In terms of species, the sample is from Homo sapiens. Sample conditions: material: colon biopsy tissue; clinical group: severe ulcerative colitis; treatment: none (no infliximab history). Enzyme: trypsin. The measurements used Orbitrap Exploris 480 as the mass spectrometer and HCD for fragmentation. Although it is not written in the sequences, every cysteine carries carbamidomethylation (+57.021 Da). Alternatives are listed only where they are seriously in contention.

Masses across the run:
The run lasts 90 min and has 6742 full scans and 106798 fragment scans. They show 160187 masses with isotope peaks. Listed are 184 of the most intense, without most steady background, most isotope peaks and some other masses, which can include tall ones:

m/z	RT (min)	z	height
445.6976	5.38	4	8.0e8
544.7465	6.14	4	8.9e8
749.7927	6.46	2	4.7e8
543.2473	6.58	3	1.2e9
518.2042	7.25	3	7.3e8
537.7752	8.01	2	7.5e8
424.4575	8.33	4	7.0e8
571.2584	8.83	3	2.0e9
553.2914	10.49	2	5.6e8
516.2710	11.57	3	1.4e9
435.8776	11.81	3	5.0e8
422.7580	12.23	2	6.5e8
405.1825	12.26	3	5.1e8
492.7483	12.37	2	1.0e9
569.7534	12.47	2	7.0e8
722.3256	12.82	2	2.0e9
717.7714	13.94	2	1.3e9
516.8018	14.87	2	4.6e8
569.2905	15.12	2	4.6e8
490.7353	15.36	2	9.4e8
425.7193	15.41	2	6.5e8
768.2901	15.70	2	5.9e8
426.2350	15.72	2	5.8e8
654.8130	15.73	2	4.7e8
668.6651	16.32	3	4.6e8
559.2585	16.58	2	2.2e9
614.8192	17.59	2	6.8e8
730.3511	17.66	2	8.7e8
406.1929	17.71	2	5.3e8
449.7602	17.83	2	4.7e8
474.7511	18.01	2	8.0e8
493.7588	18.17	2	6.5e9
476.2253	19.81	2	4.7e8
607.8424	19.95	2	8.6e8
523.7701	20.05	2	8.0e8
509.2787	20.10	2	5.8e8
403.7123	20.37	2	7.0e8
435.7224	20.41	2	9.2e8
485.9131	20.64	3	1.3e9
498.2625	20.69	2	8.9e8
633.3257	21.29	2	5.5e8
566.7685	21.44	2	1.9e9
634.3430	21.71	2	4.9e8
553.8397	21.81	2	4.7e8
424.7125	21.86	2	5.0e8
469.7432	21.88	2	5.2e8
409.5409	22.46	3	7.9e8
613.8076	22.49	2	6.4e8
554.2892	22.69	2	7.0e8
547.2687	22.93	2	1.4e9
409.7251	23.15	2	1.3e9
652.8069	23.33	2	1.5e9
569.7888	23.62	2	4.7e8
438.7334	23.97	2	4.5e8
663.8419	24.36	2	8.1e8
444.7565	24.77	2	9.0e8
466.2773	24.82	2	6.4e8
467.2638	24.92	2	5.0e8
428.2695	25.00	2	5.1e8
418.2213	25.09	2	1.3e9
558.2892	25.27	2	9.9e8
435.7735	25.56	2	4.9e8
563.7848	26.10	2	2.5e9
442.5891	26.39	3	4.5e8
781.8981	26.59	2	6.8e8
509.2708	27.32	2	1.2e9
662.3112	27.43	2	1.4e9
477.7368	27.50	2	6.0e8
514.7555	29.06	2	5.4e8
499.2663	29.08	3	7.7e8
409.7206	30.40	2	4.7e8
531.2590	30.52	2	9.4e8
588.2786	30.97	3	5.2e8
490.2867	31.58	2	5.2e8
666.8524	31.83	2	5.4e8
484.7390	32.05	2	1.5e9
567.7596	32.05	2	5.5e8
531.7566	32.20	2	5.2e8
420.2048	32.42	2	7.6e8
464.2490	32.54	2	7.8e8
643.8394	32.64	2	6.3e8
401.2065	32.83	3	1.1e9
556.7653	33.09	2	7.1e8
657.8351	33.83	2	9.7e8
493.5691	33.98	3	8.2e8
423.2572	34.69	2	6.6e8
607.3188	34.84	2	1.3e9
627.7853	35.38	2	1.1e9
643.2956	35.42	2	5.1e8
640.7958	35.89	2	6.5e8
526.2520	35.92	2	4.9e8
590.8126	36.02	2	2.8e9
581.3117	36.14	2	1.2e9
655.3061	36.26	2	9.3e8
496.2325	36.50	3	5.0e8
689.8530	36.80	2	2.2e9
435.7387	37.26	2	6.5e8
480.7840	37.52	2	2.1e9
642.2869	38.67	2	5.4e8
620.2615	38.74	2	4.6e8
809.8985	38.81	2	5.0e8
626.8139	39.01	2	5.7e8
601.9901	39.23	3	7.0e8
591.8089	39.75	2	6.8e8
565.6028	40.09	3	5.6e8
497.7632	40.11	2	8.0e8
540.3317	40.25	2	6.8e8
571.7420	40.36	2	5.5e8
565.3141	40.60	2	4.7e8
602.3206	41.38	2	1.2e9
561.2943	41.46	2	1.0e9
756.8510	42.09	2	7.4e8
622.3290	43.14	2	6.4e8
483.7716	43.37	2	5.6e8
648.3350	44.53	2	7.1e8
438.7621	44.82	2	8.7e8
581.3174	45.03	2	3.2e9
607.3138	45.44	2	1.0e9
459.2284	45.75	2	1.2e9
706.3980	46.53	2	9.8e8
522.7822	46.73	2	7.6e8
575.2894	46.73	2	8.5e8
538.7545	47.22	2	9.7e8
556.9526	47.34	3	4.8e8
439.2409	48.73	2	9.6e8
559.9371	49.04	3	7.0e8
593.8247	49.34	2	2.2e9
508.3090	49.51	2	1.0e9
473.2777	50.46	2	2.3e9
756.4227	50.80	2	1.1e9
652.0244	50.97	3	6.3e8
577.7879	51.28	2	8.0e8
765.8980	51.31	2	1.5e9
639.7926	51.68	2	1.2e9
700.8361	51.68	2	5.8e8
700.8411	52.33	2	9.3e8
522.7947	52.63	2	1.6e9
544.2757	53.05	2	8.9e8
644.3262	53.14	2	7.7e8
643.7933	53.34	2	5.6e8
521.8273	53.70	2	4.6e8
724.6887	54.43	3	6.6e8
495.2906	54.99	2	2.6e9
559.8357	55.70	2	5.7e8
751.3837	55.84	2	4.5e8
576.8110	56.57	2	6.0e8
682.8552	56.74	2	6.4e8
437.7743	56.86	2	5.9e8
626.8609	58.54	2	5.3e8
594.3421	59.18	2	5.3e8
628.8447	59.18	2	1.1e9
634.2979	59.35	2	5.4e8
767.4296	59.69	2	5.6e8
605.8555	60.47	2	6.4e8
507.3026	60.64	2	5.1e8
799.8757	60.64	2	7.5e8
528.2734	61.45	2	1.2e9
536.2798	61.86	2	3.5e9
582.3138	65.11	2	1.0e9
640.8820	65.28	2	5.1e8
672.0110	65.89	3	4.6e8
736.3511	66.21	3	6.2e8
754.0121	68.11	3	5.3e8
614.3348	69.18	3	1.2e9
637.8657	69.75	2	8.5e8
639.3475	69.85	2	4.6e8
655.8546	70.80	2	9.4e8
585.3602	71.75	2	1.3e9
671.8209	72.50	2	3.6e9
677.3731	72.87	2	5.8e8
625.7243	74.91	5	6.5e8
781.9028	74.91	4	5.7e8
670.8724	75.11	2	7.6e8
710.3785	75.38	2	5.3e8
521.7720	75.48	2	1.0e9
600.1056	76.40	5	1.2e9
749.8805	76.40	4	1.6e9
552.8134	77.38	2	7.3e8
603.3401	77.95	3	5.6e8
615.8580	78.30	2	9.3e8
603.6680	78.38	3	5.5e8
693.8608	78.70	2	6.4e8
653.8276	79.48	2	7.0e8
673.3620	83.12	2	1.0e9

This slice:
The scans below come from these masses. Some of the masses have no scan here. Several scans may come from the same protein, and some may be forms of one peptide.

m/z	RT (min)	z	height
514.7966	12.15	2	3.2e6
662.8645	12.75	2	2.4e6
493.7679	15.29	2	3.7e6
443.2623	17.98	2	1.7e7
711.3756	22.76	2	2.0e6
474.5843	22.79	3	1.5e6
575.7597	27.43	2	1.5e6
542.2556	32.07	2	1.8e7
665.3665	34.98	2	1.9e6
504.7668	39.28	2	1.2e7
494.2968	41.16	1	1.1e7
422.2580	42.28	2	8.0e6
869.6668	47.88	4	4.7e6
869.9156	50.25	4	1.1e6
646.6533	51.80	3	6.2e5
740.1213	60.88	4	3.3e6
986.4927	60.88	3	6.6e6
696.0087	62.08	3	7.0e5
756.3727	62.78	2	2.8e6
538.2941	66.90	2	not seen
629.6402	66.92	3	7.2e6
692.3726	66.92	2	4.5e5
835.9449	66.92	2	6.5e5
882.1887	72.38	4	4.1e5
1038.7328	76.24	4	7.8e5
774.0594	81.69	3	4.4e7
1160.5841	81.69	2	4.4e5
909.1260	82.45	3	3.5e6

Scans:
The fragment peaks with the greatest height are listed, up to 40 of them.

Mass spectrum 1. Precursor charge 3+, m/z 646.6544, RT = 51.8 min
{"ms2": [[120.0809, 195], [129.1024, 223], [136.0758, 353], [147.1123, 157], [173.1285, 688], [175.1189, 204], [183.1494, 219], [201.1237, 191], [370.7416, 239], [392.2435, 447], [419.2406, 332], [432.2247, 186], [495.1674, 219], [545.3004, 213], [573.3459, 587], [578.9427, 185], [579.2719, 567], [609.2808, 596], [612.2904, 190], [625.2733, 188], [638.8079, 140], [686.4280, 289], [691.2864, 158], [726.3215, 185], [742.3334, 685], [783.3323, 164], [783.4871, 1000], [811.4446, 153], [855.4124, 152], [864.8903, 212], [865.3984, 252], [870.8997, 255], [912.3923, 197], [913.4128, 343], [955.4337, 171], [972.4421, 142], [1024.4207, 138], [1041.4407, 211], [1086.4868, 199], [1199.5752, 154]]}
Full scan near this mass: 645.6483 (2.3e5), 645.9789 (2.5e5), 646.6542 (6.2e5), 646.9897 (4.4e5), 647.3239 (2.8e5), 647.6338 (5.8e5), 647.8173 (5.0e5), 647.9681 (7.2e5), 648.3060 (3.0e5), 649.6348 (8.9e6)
Interpretation: QHMDITGEENPLNK(+43.01)LR (probable, 90%)
From: Aminopeptidase B (RNPEP, Q9H4A4)
Ions assigned:
y1 175.1189
y6²⁺ 392.2435
b4-NH3 495.1674
y4 573.3459
b5 625.2733
y5 686.4280
b6 726.3215
b7 783.3323
y6 783.4871
b8 912.3923
b9 1041.4407

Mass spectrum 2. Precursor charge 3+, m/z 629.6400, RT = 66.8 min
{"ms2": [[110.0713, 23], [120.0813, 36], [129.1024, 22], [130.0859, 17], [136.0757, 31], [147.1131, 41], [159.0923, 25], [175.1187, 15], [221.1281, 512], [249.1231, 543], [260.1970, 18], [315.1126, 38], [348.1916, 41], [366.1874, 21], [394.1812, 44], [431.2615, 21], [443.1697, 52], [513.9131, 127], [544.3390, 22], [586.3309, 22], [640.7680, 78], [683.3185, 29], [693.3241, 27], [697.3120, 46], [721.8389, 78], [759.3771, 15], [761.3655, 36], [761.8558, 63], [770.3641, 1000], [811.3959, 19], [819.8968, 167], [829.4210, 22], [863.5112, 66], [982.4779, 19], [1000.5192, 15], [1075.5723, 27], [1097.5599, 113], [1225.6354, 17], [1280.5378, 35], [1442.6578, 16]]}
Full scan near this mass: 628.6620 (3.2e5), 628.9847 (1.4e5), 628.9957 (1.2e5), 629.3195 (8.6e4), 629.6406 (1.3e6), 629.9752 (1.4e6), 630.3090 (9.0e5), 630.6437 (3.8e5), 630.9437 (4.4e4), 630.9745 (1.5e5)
Interpretation: TFVPGCQPGEFTLGNIK with a sodium ion in place of a proton (+21.982 Da) (unlocalised) (probable, 90%)
From: Neutrophil gelatinase-associated lipocalin (LCN2, P80188)
Ions assigned:
F immonium 120.0813
y1-H2O 129.1024
y1-NH3 130.0859
y1 147.1131
a2 221.1281
b2 249.1231
y2 260.1970
internal-PGC 315.1126
b3 348.1916
y4 431.2615
internal-PGCQ 443.1697
y14³⁺ 513.9131
y5 544.3390
y12²⁺ 693.3241
y13²⁺ 721.8389
y14-H2O²⁺ 761.3655
y14-NH3²⁺ 761.8558
y14²⁺ 770.3641
y15-NH3²⁺ 811.3959
y15²⁺ 819.8968
y9 1000.5192
y10 1097.5599
y13 1442.6578

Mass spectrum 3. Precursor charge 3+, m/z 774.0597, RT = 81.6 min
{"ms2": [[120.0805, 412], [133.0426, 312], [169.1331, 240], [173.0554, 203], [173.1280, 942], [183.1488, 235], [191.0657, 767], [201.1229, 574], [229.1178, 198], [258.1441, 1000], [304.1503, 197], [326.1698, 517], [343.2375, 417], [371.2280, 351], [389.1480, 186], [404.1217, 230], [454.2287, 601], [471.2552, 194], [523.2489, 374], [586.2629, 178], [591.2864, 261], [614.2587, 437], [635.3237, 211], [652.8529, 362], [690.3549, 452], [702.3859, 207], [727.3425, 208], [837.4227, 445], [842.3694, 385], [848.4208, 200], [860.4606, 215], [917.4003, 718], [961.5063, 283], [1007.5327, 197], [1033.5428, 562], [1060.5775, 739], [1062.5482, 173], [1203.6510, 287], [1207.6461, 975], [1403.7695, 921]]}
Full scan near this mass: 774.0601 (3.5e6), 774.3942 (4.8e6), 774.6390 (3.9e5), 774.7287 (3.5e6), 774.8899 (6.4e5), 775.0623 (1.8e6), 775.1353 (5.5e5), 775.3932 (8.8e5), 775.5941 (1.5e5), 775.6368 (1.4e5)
Interpretation: SLGLPENHIVFPVPIDQCIDG (confident, 99%)
From: Neutrophil gelatinase-associated lipocalin (LCN2, P80188)
Ions assigned:
F immonium 120.0805
C(cam) immonium 133.0426
y2-H2O 173.0554
a2 173.1280
y2 191.0657
b2 201.1229
internal-ID 229.1178
b3 258.1441
y3 304.1503
internal-PID 326.1698
b4 371.2280
internal-CID 389.1480
internal-DQC 404.1217
internal-LPEN 454.2287
internal-PENHI 591.2864
internal-PIDQC 614.2587
b12²⁺ 652.8529
internal-PENHIV 690.3549
b13²⁺ 702.3859
internal-PIDQCI 727.3425
b8 848.4208
y8 917.4003
b9 961.5063
b10 1060.5775
b11 1207.6461
b13 1403.7695

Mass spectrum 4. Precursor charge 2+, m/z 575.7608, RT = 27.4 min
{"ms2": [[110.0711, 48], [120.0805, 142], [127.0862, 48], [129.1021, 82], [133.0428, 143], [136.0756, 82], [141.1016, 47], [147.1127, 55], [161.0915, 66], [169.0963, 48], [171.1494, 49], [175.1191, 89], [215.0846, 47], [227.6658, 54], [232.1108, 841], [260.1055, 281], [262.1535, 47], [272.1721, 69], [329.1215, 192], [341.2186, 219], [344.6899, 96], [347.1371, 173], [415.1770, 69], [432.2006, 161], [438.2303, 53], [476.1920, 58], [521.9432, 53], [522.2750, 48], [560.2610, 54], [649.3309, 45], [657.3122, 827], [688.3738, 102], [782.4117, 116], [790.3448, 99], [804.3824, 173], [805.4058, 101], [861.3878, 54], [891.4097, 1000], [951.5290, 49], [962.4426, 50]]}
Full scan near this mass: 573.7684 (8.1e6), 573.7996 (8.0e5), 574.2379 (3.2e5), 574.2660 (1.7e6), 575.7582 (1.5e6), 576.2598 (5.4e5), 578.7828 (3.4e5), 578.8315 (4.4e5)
Interpretation: CVSFPQPCR (confident, 99%)
From: Aminopeptidase B (RNPEP, Q9H4A4)
Ions assigned:
F immonium 120.0805
a1 133.0428
y1 175.1191
a2 232.1108
b2 260.1055
b3 347.1371
y3-NH3 415.1770
y3 432.2006
b4-H2O 476.1920
y4 560.2610
y5 657.3122
y6 804.3824
y7 891.4097

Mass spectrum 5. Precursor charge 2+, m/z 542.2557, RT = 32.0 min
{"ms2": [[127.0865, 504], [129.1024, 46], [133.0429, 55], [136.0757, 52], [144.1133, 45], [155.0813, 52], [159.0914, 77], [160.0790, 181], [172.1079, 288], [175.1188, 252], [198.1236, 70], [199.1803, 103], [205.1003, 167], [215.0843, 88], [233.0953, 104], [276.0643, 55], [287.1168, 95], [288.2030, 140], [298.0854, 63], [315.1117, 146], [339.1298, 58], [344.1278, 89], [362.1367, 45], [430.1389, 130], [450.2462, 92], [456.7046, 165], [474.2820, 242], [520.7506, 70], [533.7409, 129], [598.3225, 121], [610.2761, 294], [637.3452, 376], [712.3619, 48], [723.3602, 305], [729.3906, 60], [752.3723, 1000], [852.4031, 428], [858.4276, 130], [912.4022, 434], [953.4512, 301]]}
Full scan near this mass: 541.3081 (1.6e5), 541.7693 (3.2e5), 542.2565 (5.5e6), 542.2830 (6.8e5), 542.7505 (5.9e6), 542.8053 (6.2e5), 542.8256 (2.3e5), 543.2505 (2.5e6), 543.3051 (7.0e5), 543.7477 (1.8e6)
Interpretation: (+43.01)-KCDYWIR (likely, 80%); K(+43.01)CDYWIR (unlikely, 10%)
The doubt is over which residue is modified.
From: Neutrophil gelatinase-associated lipocalin (LCN2, P80188)
Ions assigned for the leading candidate:
C(cam) immonium 133.0429
Y immonium 136.0757
a1 144.1133
W immonium 159.0914
b1 172.1079
y1 175.1188
internal-CD 276.0643
y2 288.2030
b2-NH3 315.1117
b3-NH3 430.1389
y6²⁺ 456.7046
y3 474.2820
parent-NH3²⁺ 533.7409
y4 637.3452
y5 752.3723
y6 912.4022

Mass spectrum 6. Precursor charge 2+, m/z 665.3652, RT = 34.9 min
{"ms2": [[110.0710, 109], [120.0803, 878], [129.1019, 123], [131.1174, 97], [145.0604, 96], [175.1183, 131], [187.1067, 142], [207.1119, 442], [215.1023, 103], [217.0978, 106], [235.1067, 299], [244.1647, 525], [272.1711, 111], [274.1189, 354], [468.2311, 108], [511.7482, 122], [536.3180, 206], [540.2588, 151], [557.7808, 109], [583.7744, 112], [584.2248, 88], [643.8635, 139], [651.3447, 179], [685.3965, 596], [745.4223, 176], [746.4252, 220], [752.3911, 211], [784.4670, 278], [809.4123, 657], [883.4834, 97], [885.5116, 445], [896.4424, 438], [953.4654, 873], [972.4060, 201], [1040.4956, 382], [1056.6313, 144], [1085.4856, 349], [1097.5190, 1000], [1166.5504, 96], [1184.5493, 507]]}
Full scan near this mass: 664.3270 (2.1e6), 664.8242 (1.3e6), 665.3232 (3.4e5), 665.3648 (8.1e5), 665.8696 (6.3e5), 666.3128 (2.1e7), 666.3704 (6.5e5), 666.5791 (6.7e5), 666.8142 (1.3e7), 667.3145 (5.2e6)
Interpretation: LCK(+43.01)TVGATALPR (probable, 90%)
From: T-complex protein 1 subunit theta (CCT8, P50990)
Ions assigned:
y1 175.1183
y2 272.1711
b2 274.1189
y7 685.3965
y8 784.4670
y9 885.5116

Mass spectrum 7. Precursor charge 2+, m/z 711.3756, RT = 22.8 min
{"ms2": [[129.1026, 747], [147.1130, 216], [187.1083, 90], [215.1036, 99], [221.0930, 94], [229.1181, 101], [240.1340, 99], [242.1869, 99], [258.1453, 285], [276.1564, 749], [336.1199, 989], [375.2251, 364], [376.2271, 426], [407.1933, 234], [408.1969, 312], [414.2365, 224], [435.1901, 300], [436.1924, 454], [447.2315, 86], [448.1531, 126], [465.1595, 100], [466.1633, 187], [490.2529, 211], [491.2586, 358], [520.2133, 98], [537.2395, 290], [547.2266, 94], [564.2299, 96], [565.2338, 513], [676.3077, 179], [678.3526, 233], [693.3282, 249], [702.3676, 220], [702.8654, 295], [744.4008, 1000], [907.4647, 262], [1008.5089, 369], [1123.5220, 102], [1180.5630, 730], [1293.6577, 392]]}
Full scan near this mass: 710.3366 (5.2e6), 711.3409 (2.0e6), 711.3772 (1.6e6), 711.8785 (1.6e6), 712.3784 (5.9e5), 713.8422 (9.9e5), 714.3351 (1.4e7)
Interpretation: KLGDTYPSISNAR (confident, 99%)
From: Aminopeptidase B (RNPEP, Q9H4A4)
Ions assigned:
b2 242.1869
b4 414.2365
y4 447.2315
b6 678.3526
parent-H2O²⁺ 702.3676
parent-NH3²⁺ 702.8654
y7 744.4008
y8 907.4647
y9 1008.5089
y11 1180.5630
y12 1293.6577

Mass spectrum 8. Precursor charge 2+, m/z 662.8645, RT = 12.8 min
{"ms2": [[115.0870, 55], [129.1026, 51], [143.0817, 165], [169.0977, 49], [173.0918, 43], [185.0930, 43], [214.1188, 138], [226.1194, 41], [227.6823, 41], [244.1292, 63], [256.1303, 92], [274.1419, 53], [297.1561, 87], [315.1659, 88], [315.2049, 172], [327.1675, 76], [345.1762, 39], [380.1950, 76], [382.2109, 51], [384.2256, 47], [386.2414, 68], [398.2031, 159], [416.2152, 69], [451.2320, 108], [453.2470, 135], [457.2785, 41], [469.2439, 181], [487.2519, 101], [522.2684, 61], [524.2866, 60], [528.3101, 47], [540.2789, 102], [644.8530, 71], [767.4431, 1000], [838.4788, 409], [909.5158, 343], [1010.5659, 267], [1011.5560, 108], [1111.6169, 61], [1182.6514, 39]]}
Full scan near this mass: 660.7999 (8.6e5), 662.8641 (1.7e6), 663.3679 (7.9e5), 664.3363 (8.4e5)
Interpretation: AAATTAAPAAAAAPAK (confident, 99%)
From: Large ribosomal subunit protein uL10 (RPLP0, P05388)
Ions assigned:
a2 115.0870
y1-H2O 129.1026
b2 143.0817
internal-AP 169.0977
internal-AT 173.0918
b3 214.1188
internal-AAT-H2O 226.1194
internal-AAT 244.1292
internal-ATT-H2O 256.1303
internal-ATT 274.1419
b4-H2O 297.1561
b4 315.1659
y3 315.2049
internal-AATT 345.1762
internal-PAAAA 382.2109
y9²⁺ 384.2256
y4 386.2414
b5-H2O 398.2031
b5 416.2152
internal-PAAAAA 453.2470
y5 457.2785
b6-H2O 469.2439
b6 487.2519
y6 528.3101
b7-H2O 540.2789
y9 767.4431
y10 838.4788
y11 909.5158
y12 1010.5659
y13 1111.6169
y14 1182.6514

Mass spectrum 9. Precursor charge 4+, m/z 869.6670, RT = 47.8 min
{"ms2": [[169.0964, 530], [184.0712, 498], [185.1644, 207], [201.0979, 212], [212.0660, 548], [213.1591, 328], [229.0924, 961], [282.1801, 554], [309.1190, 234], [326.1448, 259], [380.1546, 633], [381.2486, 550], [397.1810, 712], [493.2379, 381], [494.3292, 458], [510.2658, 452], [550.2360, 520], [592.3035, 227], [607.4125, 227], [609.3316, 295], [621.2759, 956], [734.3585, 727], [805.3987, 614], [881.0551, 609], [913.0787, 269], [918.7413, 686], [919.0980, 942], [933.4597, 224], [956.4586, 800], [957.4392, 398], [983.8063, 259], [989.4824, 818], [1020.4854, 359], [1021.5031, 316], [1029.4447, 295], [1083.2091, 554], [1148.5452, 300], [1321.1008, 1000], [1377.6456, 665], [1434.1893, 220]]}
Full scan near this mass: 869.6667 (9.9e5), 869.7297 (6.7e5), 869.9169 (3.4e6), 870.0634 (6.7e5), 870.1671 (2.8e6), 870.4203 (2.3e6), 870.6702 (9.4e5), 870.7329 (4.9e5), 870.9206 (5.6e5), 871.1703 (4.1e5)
Interpretation: NNPAIVIIGNNGQIHYDHQNDGASQALASCQR (probable, 90%)
From: Protein ERGIC-53 (LMAN1, P49257)
Ions assigned:
internal-PA 169.0964
internal-IV-CO 185.1644
a2 201.0979
b2-NH3 212.0660
internal-IV 213.1591
b2 229.0924
internal-PAI 282.1801
b3-NH3 309.1190
b3 326.1448
b4-NH3 380.1546
internal-PAIV 381.2486
b4 397.1810
b5-NH3 493.2379
internal-PAIVI 494.3292
b5 510.2658
y4 550.2360
b6-NH3 592.3035
internal-PAIVII 607.4125
b6 609.3316
y5 621.2759
y6 734.3585
y7 805.3987
y24³⁺ 881.0551
y25³⁺ 918.7413
y8 933.4597
y26³⁺ 956.4586
y27³⁺ 989.4824
y9 1020.4854
y18²⁺ 1029.4447
y30³⁺ 1083.2091
y11 1148.5452
y24²⁺ 1321.1008
y25²⁺ 1377.6456

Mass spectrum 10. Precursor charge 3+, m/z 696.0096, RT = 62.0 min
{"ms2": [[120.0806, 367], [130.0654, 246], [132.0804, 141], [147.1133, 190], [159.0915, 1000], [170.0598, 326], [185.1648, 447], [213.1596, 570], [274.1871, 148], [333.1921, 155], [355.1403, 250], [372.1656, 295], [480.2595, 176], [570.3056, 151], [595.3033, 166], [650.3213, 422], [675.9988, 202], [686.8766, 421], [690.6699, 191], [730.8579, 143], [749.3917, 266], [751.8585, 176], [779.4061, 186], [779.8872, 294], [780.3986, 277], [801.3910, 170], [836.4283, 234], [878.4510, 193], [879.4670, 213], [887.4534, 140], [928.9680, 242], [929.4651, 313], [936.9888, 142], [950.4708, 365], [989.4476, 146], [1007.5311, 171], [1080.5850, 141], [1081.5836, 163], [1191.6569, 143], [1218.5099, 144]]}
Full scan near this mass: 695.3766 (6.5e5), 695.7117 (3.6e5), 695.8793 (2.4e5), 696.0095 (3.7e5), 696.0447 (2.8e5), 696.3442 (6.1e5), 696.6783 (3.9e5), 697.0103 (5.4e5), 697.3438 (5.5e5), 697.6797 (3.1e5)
Interpretation: WGQIVLK(+43.01)NDHQEDFWK (probable, 85%)
From: Aminopeptidase B (RNPEP, Q9H4A4)
Ions assigned:
F immonium 120.0806
y1 147.1133
W immonium 159.0915
y2 333.1921
b3-NH3 355.1403
b3 372.1656
y3 480.2595
y11²⁺ 751.8585
y12²⁺ 801.3910
y15²⁺ 950.4708
y7 989.4476
y9 1218.5099

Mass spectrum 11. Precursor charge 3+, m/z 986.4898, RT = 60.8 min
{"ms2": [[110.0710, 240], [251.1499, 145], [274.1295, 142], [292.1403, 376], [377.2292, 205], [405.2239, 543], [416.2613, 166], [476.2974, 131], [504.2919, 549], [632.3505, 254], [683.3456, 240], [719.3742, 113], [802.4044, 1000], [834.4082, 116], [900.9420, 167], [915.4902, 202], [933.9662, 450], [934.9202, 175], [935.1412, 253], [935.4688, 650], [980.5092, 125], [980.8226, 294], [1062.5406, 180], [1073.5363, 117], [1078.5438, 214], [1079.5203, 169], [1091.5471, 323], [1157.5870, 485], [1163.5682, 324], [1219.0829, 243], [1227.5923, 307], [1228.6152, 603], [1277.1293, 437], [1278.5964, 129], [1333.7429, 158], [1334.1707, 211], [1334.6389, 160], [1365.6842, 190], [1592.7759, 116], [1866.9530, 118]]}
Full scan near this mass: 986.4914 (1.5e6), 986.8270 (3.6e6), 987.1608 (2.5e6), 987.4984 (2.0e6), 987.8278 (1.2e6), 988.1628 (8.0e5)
Interpretation: GPHLVQSDGTVPFWAHAGNAIPSSDQIR (probable, 90%)
From: Protein ERGIC-53 (LMAN1, P49257)
Ions assigned:
H immonium 110.0710
internal-HL 251.1499
b3-H2O 274.1295
b3 292.1403
a4 377.2292
b4 405.2239
y3 416.2613
a5 476.2974
b5 504.2919
b6 632.3505
y13²⁺ 683.3456
y7 802.4044
b8 834.4082
b17²⁺ 900.9420
y8 915.4902
y17²⁺ 933.9662
parent-NH3³⁺ 980.8226
y20²⁺ 1062.5406
b11-H2O 1073.5363
b21²⁺ 1078.5438
b11 1091.5471
y11 1157.5870
y22²⁺ 1163.5682
y23-NH3²⁺ 1219.0829
y23²⁺ 1227.5923
y12 1228.6152
y24²⁺ 1277.1293
y13 1365.6842
b15 1592.7759

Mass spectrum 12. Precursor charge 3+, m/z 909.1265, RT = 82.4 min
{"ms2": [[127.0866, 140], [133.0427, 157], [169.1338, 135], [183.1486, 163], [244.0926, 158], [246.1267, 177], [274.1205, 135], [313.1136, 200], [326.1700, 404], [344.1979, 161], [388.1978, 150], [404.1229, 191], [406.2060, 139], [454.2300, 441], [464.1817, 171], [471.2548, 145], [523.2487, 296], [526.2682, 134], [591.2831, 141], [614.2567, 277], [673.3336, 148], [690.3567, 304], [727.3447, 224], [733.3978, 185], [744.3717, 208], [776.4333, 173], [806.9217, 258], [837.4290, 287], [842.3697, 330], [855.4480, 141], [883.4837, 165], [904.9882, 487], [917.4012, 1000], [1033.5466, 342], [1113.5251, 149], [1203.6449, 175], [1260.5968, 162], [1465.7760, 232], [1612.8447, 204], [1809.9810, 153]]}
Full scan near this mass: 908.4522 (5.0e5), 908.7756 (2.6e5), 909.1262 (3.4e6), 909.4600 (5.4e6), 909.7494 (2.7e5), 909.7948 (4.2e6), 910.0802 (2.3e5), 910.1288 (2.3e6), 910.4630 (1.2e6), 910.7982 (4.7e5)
Interpretation: FSK(+43.01)SLGLPENHIVFPVPIDQCIDG (unlikely, 35%)
From: Neutrophil gelatinase-associated lipocalin (LCN2, P80188), if the peptide is right
Ions assigned:
C(cam) immonium 133.0427
internal-PID 326.1700
internal-VFP 344.1979
b3-H2O 388.1978
internal-DQC 404.1229
b3 406.2060
internal-LPEN 454.2300
y4 464.1817
internal-PIDQC 614.2567
internal-PENHIV 690.3567
internal-PIDQCI 727.3447
b13²⁺ 733.3978
b7 776.4333
b14²⁺ 806.9217
b15²⁺ 855.4480
b16²⁺ 904.9882
y8 917.4012
y10 1113.5251
y11 1260.5968
b13 1465.7760
b14 1612.8447

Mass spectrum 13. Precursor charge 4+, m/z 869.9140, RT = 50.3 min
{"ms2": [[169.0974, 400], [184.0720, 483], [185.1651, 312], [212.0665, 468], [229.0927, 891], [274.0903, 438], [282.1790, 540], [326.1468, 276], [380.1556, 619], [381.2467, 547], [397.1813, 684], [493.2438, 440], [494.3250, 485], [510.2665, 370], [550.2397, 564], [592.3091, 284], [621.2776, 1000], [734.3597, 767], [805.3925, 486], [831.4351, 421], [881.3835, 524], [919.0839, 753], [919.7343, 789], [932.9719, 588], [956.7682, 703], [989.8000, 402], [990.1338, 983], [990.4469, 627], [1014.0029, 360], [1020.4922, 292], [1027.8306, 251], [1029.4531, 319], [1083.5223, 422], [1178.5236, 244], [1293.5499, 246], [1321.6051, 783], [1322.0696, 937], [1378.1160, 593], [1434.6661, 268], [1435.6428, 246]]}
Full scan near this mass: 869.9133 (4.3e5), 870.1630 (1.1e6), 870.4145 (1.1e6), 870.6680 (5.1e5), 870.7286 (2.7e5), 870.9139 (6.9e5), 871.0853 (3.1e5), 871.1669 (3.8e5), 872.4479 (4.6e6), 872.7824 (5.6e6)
Compared with scan 9, the neutral mass is about 0.99 Da heavier. Recurring here: that scan's b4, b5, y4, y5, y6, y7, y9 and y18²⁺. Shifted by that mass, divided by the ion's charge: scan 9's y24³⁺ to 881.3835, y25²⁺ to 1378.1160, y25³⁺ to 919.0839, y26³⁺ to 956.7682, y27³⁺ to 989.8000.
Interpretation: NNPAIVIIGNN(+0.98)GQIHYDHQNDGASQALASCQR (likely, 75%); NNPAIVIIGN(+0.98)NGQIHYDHQNDGASQALASCQR (unlikely, 10%)
The doubt is over which residue is modified.
From: Protein ERGIC-53 (LMAN1, P49257)
Ions assigned for the leading candidate:
internal-PA 169.0974
b2-NH3 212.0665
b2 229.0927
internal-PAI 282.1790
b3 326.1468
b4-NH3 380.1556
internal-PAIV 381.2467
b4 397.1813
b5-NH3 493.2438
b5 510.2665
y4 550.2397
b6-NH3 592.3091
y5 621.2776
y6 734.3597
y7 805.3925
y24³⁺ 881.3835
y25³⁺ 919.0839
y26³⁺ 956.7682
y27³⁺ 989.8000
y27³⁺ M+1 990.1338
y9 1020.4922
y18²⁺ 1029.4531
y30³⁺ 1083.5223
y21²⁺ 1178.5236
y25²⁺ 1378.1160
y26²⁺ 1434.6661

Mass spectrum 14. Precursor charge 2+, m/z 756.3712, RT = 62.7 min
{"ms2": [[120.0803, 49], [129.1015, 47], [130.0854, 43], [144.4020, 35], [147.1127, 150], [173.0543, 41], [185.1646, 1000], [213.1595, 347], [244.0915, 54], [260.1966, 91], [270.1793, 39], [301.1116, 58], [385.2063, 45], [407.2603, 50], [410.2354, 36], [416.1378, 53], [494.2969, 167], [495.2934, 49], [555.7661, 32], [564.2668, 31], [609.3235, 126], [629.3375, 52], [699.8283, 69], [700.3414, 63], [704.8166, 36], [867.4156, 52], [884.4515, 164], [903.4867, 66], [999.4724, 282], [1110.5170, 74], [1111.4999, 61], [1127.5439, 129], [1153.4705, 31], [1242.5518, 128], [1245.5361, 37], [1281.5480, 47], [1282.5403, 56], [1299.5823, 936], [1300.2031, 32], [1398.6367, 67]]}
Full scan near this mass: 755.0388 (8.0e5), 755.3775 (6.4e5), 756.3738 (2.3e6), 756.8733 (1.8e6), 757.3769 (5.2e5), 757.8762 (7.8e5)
Interpretation: LVGDQDQFDSFLK (confident, 99%)
From: Aminopeptidase B (RNPEP, Q9H4A4)
Ions assigned:
F immonium 120.0803
y1-H2O 129.1015
y1-NH3 130.0854
y1 147.1127
internal-GD 173.0543
a2 185.1646
b2 213.1595
internal-DQ 244.0915
y2 260.1966
b3 270.1793
internal-GDQ 301.1116
b4 385.2063
y3 407.2603
internal-GDQD 416.1378
y4 494.2969
y9-NH3²⁺ 555.7661
y9²⁺ 564.2668
y5 609.3235
y12²⁺ 699.8283
y7-NH3 867.4156
y7 884.4515
y8 999.4724
y9-NH3 1110.5170
y9 1127.5439
y10 1242.5518
y11-NH3 1282.5403
y11 1299.5823
y12 1398.6367

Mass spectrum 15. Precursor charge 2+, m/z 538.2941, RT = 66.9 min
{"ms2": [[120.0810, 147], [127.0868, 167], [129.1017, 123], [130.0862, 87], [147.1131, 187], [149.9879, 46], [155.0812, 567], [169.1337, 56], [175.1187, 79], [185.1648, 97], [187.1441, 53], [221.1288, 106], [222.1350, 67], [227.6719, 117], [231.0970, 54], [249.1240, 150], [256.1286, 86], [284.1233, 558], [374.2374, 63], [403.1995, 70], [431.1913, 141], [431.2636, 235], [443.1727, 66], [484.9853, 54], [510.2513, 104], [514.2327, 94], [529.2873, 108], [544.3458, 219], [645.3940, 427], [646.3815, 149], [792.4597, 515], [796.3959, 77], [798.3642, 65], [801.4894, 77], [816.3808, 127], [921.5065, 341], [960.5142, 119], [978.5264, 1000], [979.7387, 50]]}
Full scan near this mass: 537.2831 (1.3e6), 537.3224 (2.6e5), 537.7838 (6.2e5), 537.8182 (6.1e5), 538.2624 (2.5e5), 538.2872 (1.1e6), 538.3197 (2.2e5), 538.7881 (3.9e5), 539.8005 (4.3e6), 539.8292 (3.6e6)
Against scan 2, the neutral mass is about 811.32 Da lighter. The peaks in common include scan 2's y1, y4 and y5.
Interpretation: PGEFTLGNIK (confident, 99%)
From: Neutrophil gelatinase-associated lipocalin (LCN2, P80188)
Ions assigned:
F immonium 120.0810
a2 127.0868
y1-H2O 129.1017
y1-NH3 130.0862
y1 147.1131
b2 155.0812
internal-FT-CO 221.1288
internal-FT 249.1240
a3 256.1286
b3 284.1233
y3 374.2374
a4 403.1995
b4 431.1913
y4 431.2636
b5-H2O 514.2327
parent-H2O²⁺ 529.2873
y5 544.3458
y6 645.3940
y7 792.4597
b8 816.3808
y8 921.5065
y9-H2O 960.5142
y9 978.5264

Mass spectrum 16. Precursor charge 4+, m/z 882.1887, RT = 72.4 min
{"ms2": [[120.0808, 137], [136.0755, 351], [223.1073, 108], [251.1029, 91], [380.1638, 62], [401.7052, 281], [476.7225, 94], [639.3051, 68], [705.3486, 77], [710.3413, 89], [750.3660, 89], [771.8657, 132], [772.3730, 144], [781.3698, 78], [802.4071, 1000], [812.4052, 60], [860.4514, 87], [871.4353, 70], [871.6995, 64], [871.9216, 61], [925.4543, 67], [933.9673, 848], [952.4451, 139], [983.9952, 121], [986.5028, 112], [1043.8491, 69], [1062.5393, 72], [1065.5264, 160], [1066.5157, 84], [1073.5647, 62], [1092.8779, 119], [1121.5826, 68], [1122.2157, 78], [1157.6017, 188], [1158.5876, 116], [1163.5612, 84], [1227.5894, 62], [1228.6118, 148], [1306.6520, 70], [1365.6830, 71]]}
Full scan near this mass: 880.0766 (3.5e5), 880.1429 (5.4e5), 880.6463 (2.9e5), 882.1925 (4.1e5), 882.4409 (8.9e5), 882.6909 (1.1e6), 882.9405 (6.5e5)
Interpretation: YSFK(+43.01)GPHLVQSDGTVPFWAHAGNAIPSSDQIR (possible, 40%)
From: Protein ERGIC-53 (LMAN1, P49257), if the peptide is right
Ions assigned:
F immonium 120.0808
Y immonium 136.0755
a2 223.1073
b2 251.1029
b3-H2O 380.1638
y7²⁺ 401.7052
internal-PFWAH 639.3051
y6 705.3486
y14-NH3²⁺ 710.3413
b14-H2O²⁺ 771.8657
b14-NH3²⁺ 772.3730
y7 802.4071
y17-NH3²⁺ 925.4543
y17²⁺ 933.9673
y28³⁺ 986.5028
y20²⁺ 1062.5393
y31³⁺ 1121.5826
y11 1157.6017
y22²⁺ 1163.5612
y23²⁺ 1227.5894
y12 1228.6118
y13 1365.6830

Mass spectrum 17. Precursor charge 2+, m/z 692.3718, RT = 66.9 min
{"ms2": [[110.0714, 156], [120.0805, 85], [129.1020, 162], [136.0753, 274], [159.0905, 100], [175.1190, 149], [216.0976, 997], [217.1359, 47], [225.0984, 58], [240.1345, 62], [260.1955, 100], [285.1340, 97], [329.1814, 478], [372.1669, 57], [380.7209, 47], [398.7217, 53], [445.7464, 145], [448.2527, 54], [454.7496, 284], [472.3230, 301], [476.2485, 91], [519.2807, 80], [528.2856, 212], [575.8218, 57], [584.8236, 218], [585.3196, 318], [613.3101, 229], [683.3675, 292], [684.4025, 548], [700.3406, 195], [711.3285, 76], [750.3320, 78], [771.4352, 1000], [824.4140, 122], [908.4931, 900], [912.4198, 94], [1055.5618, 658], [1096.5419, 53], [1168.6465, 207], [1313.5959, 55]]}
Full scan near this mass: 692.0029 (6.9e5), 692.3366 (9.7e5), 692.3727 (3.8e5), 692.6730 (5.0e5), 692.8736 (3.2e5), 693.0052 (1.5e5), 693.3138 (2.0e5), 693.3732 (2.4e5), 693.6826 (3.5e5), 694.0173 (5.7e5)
Interpretation: SQIFHSPDLAIR (confident, 99%)
From: Plasma protease C1 inhibitor (SERPING1, P05155)
Ions assigned:
H immonium 110.0714
F immonium 120.0805
y1 175.1190
b2 216.0976
internal-HS 225.0984
internal-FH 285.1340
b3 329.1814
internal-FHS 372.1669
y8-H2O²⁺ 445.7464
a4 448.2527
y8²⁺ 454.7496
y4 472.3230
b4 476.2485
y9-H2O²⁺ 519.2807
y9²⁺ 528.2856
y10-H2O²⁺ 575.8218
y10²⁺ 584.8236
b5 613.3101
parent-H2O²⁺ 683.3675
y6 684.4025
b6 700.3406
y7 771.4352
y8 908.4931
b8 912.4198
y9 1055.5618
b10 1096.5419
y10 1168.6465

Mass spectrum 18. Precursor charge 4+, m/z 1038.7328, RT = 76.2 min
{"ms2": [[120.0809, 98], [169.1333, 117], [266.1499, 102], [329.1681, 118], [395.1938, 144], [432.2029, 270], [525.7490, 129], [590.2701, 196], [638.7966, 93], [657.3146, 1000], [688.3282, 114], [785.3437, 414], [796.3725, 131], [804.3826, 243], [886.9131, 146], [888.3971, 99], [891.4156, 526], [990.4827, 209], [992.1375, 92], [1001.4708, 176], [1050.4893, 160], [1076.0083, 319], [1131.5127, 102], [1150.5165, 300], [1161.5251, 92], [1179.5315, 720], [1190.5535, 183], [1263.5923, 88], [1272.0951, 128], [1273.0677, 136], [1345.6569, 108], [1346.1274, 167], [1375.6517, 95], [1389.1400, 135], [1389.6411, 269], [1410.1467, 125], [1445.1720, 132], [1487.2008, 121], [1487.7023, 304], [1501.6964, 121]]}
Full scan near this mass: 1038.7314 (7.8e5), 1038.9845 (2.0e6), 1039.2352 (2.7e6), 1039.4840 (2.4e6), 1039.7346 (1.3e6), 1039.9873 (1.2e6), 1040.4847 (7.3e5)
Compared with scan 4, this peptide measures about 3001.40 Da heavier. Shared peaks include scan 4's y3, y5, y6 and y7.
Interpretation: ERPGSEEPPAEPVSFYTQPFSHYGQALCVSFPQPCR (probable, 90%)
From: Aminopeptidase B (RNPEP, Q9H4A4)
Ions assigned:
F immonium 120.0809
internal-PPA 266.1499
internal-EPPA 395.1938
y3 432.2029
b10²⁺ 525.7490
b11²⁺ 590.2701
b12²⁺ 638.7966
y5 657.3146
b13²⁺ 688.3282
b7 785.3437
b15-H2O²⁺ 796.3725
y6 804.3826
b16²⁺ 886.9131
y7 891.4156
y8 990.4827
b18²⁺ 1001.4708
b10 1050.4893
y18²⁺ 1076.0083
y19-NH3²⁺ 1131.5127
y9 1150.5165
b11-H2O 1161.5251
b11 1179.5315
y20²⁺ 1190.5535
y10 1263.5923
y21²⁺ 1272.0951
b13 1375.6517
y23²⁺ 1389.1400
y23²⁺ M+1 1389.6411
b26²⁺ 1445.1720
y25²⁺ 1487.2008
y25²⁺ M+1 1487.7023
b27²⁺ 1501.6964

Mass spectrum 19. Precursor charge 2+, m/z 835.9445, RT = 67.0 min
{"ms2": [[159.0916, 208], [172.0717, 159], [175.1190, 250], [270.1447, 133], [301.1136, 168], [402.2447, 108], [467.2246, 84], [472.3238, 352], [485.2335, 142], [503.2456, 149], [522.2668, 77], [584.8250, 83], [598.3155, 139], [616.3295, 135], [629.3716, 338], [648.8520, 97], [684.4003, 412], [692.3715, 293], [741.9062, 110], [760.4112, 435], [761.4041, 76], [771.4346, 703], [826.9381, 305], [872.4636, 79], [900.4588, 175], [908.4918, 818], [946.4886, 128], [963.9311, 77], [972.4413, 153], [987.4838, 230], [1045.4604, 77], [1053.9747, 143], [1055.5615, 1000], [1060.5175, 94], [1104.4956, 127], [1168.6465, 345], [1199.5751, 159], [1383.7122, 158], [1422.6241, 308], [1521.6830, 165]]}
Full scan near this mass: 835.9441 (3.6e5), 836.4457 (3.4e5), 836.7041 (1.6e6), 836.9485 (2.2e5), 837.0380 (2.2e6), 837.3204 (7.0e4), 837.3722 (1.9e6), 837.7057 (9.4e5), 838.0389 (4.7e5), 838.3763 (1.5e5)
Against scan 17, this peptide measures about 287.15 Da heavier. The two peak together, so the shorter may have broken off the longer in the ion source. Shared peaks include that scan's y1, y4, y6, y7, y8, y9, y10 and y10²⁺. Moved by the same mass: scan 17's b2 to 503.2456 (b5 here), b3 to 616.3295 (b6 here), b5 to 900.4588 (b8 here), b6 to 987.4838 (b9 here), b8 to 1199.5751 (b11 here).
Interpretation: TSVSQIFHSPDLAIR (confident, 99%)
From: Plasma protease C1 inhibitor (SERPING1, P05155)
Ions assigned:
y1 175.1190
b3-H2O 270.1447
y4 472.3238
b5-H2O 485.2335
b5 503.2456
y10²⁺ 584.8250
b6-H2O 598.3155
b6 616.3295
y11²⁺ 648.8520
y6 684.4003
y12²⁺ 692.3715
y13²⁺ 741.9062
y7 771.4346
parent-H2O²⁺ 826.9381
a8 872.4636
b8 900.4588
y8 908.4918
b9 987.4838
y9 1055.5615
y10 1168.6465
b11 1199.5751

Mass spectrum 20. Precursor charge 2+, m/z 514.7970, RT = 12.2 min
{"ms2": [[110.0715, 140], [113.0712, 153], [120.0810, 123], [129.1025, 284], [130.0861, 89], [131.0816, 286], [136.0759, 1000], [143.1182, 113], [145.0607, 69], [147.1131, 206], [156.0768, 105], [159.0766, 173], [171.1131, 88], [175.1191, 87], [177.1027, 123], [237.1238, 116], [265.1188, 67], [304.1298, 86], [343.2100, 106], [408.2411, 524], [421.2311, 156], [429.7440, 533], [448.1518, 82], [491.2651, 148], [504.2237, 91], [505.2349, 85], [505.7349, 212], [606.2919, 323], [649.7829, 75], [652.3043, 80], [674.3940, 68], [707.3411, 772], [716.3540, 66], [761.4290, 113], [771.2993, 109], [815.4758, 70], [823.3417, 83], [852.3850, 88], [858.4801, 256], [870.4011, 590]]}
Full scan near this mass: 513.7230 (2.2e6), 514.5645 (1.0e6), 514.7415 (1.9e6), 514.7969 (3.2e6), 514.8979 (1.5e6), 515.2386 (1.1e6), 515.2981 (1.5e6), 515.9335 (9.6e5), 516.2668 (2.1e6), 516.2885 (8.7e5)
Interpretation: VAPSLK(+43.01)SQR (likely, 80%)
From: Protein ERGIC-53 (LMAN1, P49257), if the peptide is right
Ions assigned:
a2 143.1182
b2 171.1131
y1 175.1191
y7-NH3²⁺ 421.2311
y7²⁺ 429.7440
y5 674.3940
y6 761.4290
y7 858.4801

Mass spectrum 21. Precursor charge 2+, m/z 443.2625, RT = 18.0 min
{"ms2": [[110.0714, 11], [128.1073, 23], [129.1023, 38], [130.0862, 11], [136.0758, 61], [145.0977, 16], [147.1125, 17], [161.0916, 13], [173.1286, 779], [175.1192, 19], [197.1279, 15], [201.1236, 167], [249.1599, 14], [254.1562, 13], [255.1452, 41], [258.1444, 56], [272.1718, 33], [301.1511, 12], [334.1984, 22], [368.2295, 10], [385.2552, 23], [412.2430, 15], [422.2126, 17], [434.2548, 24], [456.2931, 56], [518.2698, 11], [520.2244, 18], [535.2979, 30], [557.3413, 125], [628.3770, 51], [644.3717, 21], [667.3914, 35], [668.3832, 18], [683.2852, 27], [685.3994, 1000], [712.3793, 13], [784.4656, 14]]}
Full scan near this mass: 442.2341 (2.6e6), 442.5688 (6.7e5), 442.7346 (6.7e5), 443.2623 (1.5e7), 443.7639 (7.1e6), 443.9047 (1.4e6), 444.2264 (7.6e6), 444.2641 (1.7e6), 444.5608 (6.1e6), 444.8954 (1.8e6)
Compared with scan 6, the neutral mass is about 444.21 Da lighter. The peaks in common include that scan's y1, y2, y7 and y8.
Interpretation: TVGATALPR (confident, 99%)
From: T-complex protein 1 subunit theta (CCT8, P50990)
Ions assigned:
a2 173.1286
y1 175.1192
b2 201.1236
y2-NH3 255.1452
b3 258.1444
y2 272.1718
internal-GATA 301.1511
y7-H2O²⁺ 334.1984
y3-NH3 368.2295
y3 385.2552
parent-H2O²⁺ 434.2548
y4 456.2931
y5 557.3413
y6 628.3770
y7-H2O 667.3914
y7 685.3994
y8 784.4656
Looks chimeric with: INHGILYDEEK, 3+, precursor 444.23. Ions: y1 147.1125, b4 422.2126, y4 520.2244, b5 535.2979, y5 683.2852

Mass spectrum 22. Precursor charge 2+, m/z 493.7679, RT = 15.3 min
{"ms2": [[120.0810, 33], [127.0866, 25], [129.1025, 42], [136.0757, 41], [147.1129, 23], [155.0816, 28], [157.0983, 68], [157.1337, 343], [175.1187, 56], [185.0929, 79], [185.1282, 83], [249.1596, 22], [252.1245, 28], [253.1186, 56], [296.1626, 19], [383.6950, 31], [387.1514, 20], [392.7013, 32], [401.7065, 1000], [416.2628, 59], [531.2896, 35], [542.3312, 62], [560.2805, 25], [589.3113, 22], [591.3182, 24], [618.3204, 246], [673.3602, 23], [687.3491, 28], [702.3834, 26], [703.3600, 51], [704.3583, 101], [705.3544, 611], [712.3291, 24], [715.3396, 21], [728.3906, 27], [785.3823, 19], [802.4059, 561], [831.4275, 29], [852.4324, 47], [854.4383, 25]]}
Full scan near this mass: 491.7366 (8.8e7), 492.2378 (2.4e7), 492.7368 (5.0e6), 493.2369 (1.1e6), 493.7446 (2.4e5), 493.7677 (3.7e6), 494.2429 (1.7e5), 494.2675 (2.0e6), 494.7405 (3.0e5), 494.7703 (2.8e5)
Interpretation: AIPSSDQIR (confident, 99%)
From: Protein ERGIC-53 (LMAN1, P49257)
Ions assigned:
internal-PS-CO 157.0983
a2 157.1337
y1 175.1187
internal-PS 185.0929
b2 185.1282
internal-PSSD 387.1514
y7-H2O²⁺ 392.7013
y7²⁺ 401.7065
y3 416.2628
y4 531.2896
y5 618.3204
y6-H2O 687.3491
y6 705.3544
y7-NH3 785.3823
y7 802.4059

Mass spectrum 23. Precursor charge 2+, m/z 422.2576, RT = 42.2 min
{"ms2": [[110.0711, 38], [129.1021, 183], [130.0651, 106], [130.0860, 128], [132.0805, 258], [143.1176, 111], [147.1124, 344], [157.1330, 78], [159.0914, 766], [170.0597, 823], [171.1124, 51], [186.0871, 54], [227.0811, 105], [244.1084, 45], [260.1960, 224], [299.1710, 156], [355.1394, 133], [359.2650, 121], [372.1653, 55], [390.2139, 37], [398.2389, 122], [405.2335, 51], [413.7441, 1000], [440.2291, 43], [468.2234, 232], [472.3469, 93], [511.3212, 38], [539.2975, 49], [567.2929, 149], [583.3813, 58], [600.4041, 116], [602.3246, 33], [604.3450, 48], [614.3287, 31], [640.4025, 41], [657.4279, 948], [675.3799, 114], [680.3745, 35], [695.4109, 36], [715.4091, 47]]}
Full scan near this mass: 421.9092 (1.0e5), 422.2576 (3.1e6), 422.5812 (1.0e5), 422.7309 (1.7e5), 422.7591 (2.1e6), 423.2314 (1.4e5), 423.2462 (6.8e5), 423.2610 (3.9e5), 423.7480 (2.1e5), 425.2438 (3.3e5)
Interpretation: WGQIVLK (confident, 99%)
From: Aminopeptidase B (RNPEP, Q9H4A4)
Ions assigned:
y1-H2O 129.1021
y1-NH3 130.0860
y1 147.1124
W immonium 159.0914
internal-GQ 186.0871
b2 244.1084
y2 260.1960
internal-GQI 299.1710
b3-NH3 355.1394
y3 359.2650
b3 372.1653
internal-GQIV 398.2389
parent-NH3²⁺ 413.7441
b4-NH3 468.2234
y4 472.3469
b5-NH3 567.2929
y5-NH3 583.3813
y5 600.4041
y6-NH3 640.4025
y6 657.4279
b6-NH3 680.3745

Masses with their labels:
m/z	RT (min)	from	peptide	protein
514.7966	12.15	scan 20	VAPSLK(+43.01)SQR (uncertain)	LMAN1, if the peptide is right
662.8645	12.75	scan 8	AAATTAAPAAAAAPAK	RPLP0
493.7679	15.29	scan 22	AIPSSDQIR	LMAN1
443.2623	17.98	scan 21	TVGATALPR	CCT8
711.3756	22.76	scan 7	KLGDTYPSISNAR	RNPEP
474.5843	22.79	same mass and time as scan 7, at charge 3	KLGDTYPSISNAR	RNPEP
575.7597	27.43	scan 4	CVSFPQPCR	RNPEP
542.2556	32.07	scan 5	(+43.01)-KCDYWIR (site uncertain)	LCN2
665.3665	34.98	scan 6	LCK(+43.01)TVGATALPR	CCT8
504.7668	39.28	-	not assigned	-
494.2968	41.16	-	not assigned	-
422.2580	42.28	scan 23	WGQIVLK	RNPEP
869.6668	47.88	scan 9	NNPAIVIIGNNGQIHYDHQNDGASQALASCQR	LMAN1
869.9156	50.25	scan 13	NNPAIVIIGNN(+0.98)GQIHYDHQNDGASQALASCQR (site uncertain)	LMAN1
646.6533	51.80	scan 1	QHMDITGEENPLNK(+43.01)LR	RNPEP
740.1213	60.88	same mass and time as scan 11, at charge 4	GPHLVQSDGTVPFWAHAGNAIPSSDQIR	LMAN1
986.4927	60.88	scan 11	GPHLVQSDGTVPFWAHAGNAIPSSDQIR	LMAN1
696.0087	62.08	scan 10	WGQIVLK(+43.01)NDHQEDFWK	RNPEP
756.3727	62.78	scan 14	LVGDQDQFDSFLK	RNPEP
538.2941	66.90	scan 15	PGEFTLGNIK	LCN2
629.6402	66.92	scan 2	TFVPGCQPGEFTLGNIK and a sodium ion in place of a proton (+21.982 Da), position not fixed by the fragments	LCN2
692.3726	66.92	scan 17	SQIFHSPDLAIR	SERPING1
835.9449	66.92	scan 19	TSVSQIFHSPDLAIR	SERPING1
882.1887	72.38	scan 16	YSFK(+43.01)GPHLVQSDGTVPFWAHAGNAIPSSDQIR (only a guess)	LMAN1, if the peptide is right
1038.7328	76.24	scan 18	ERPGSEEPPAEPVSFYTQPFSHYGQALCVSFPQPCR	RNPEP
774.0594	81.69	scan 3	SLGLPENHIVFPVPIDQCIDG	LCN2
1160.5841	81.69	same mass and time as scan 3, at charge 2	SLGLPENHIVFPVPIDQCIDG	LCN2
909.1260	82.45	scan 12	FSK(+43.01)SLGLPENHIVFPVPIDQCIDG (only a guess)	LCN2, if the peptide is right

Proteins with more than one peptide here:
- Scans 1, 4, 7, 10, 14, 18 and 23: 7 peptides of Aminopeptidase B (RNPEP, Q9H4A4). These scans cover residues 96-131, 381-396, 427-439, 555-567 and 575-590 of its 650 residues.
- Scans 2, 3, 5 and 15: 4 peptides of Neutrophil gelatinase-associated lipocalin (LCN2, P80188). These scans cover residues 95-118 and 178-198 of its 198 residues. Scan 12 may belong here too.
- Scans 6 and 21: 2 peptides of T-complex protein 1 subunit theta (CCT8, P50990). These scans cover residues 324-335 of its 548 residues.
- Scans 9, 11, 13 and 22: 3 peptides of Protein ERGIC-53 (LMAN1, P49257). These scans cover residues 54-81 and 161-192 of its 510 residues. Scans 16 and 20 may belong here too.
- Scans 17 and 19: 2 peptides of Plasma protease C1 inhibitor (SERPING1, P05155). These scans cover residues 219-233 of its 500 residues.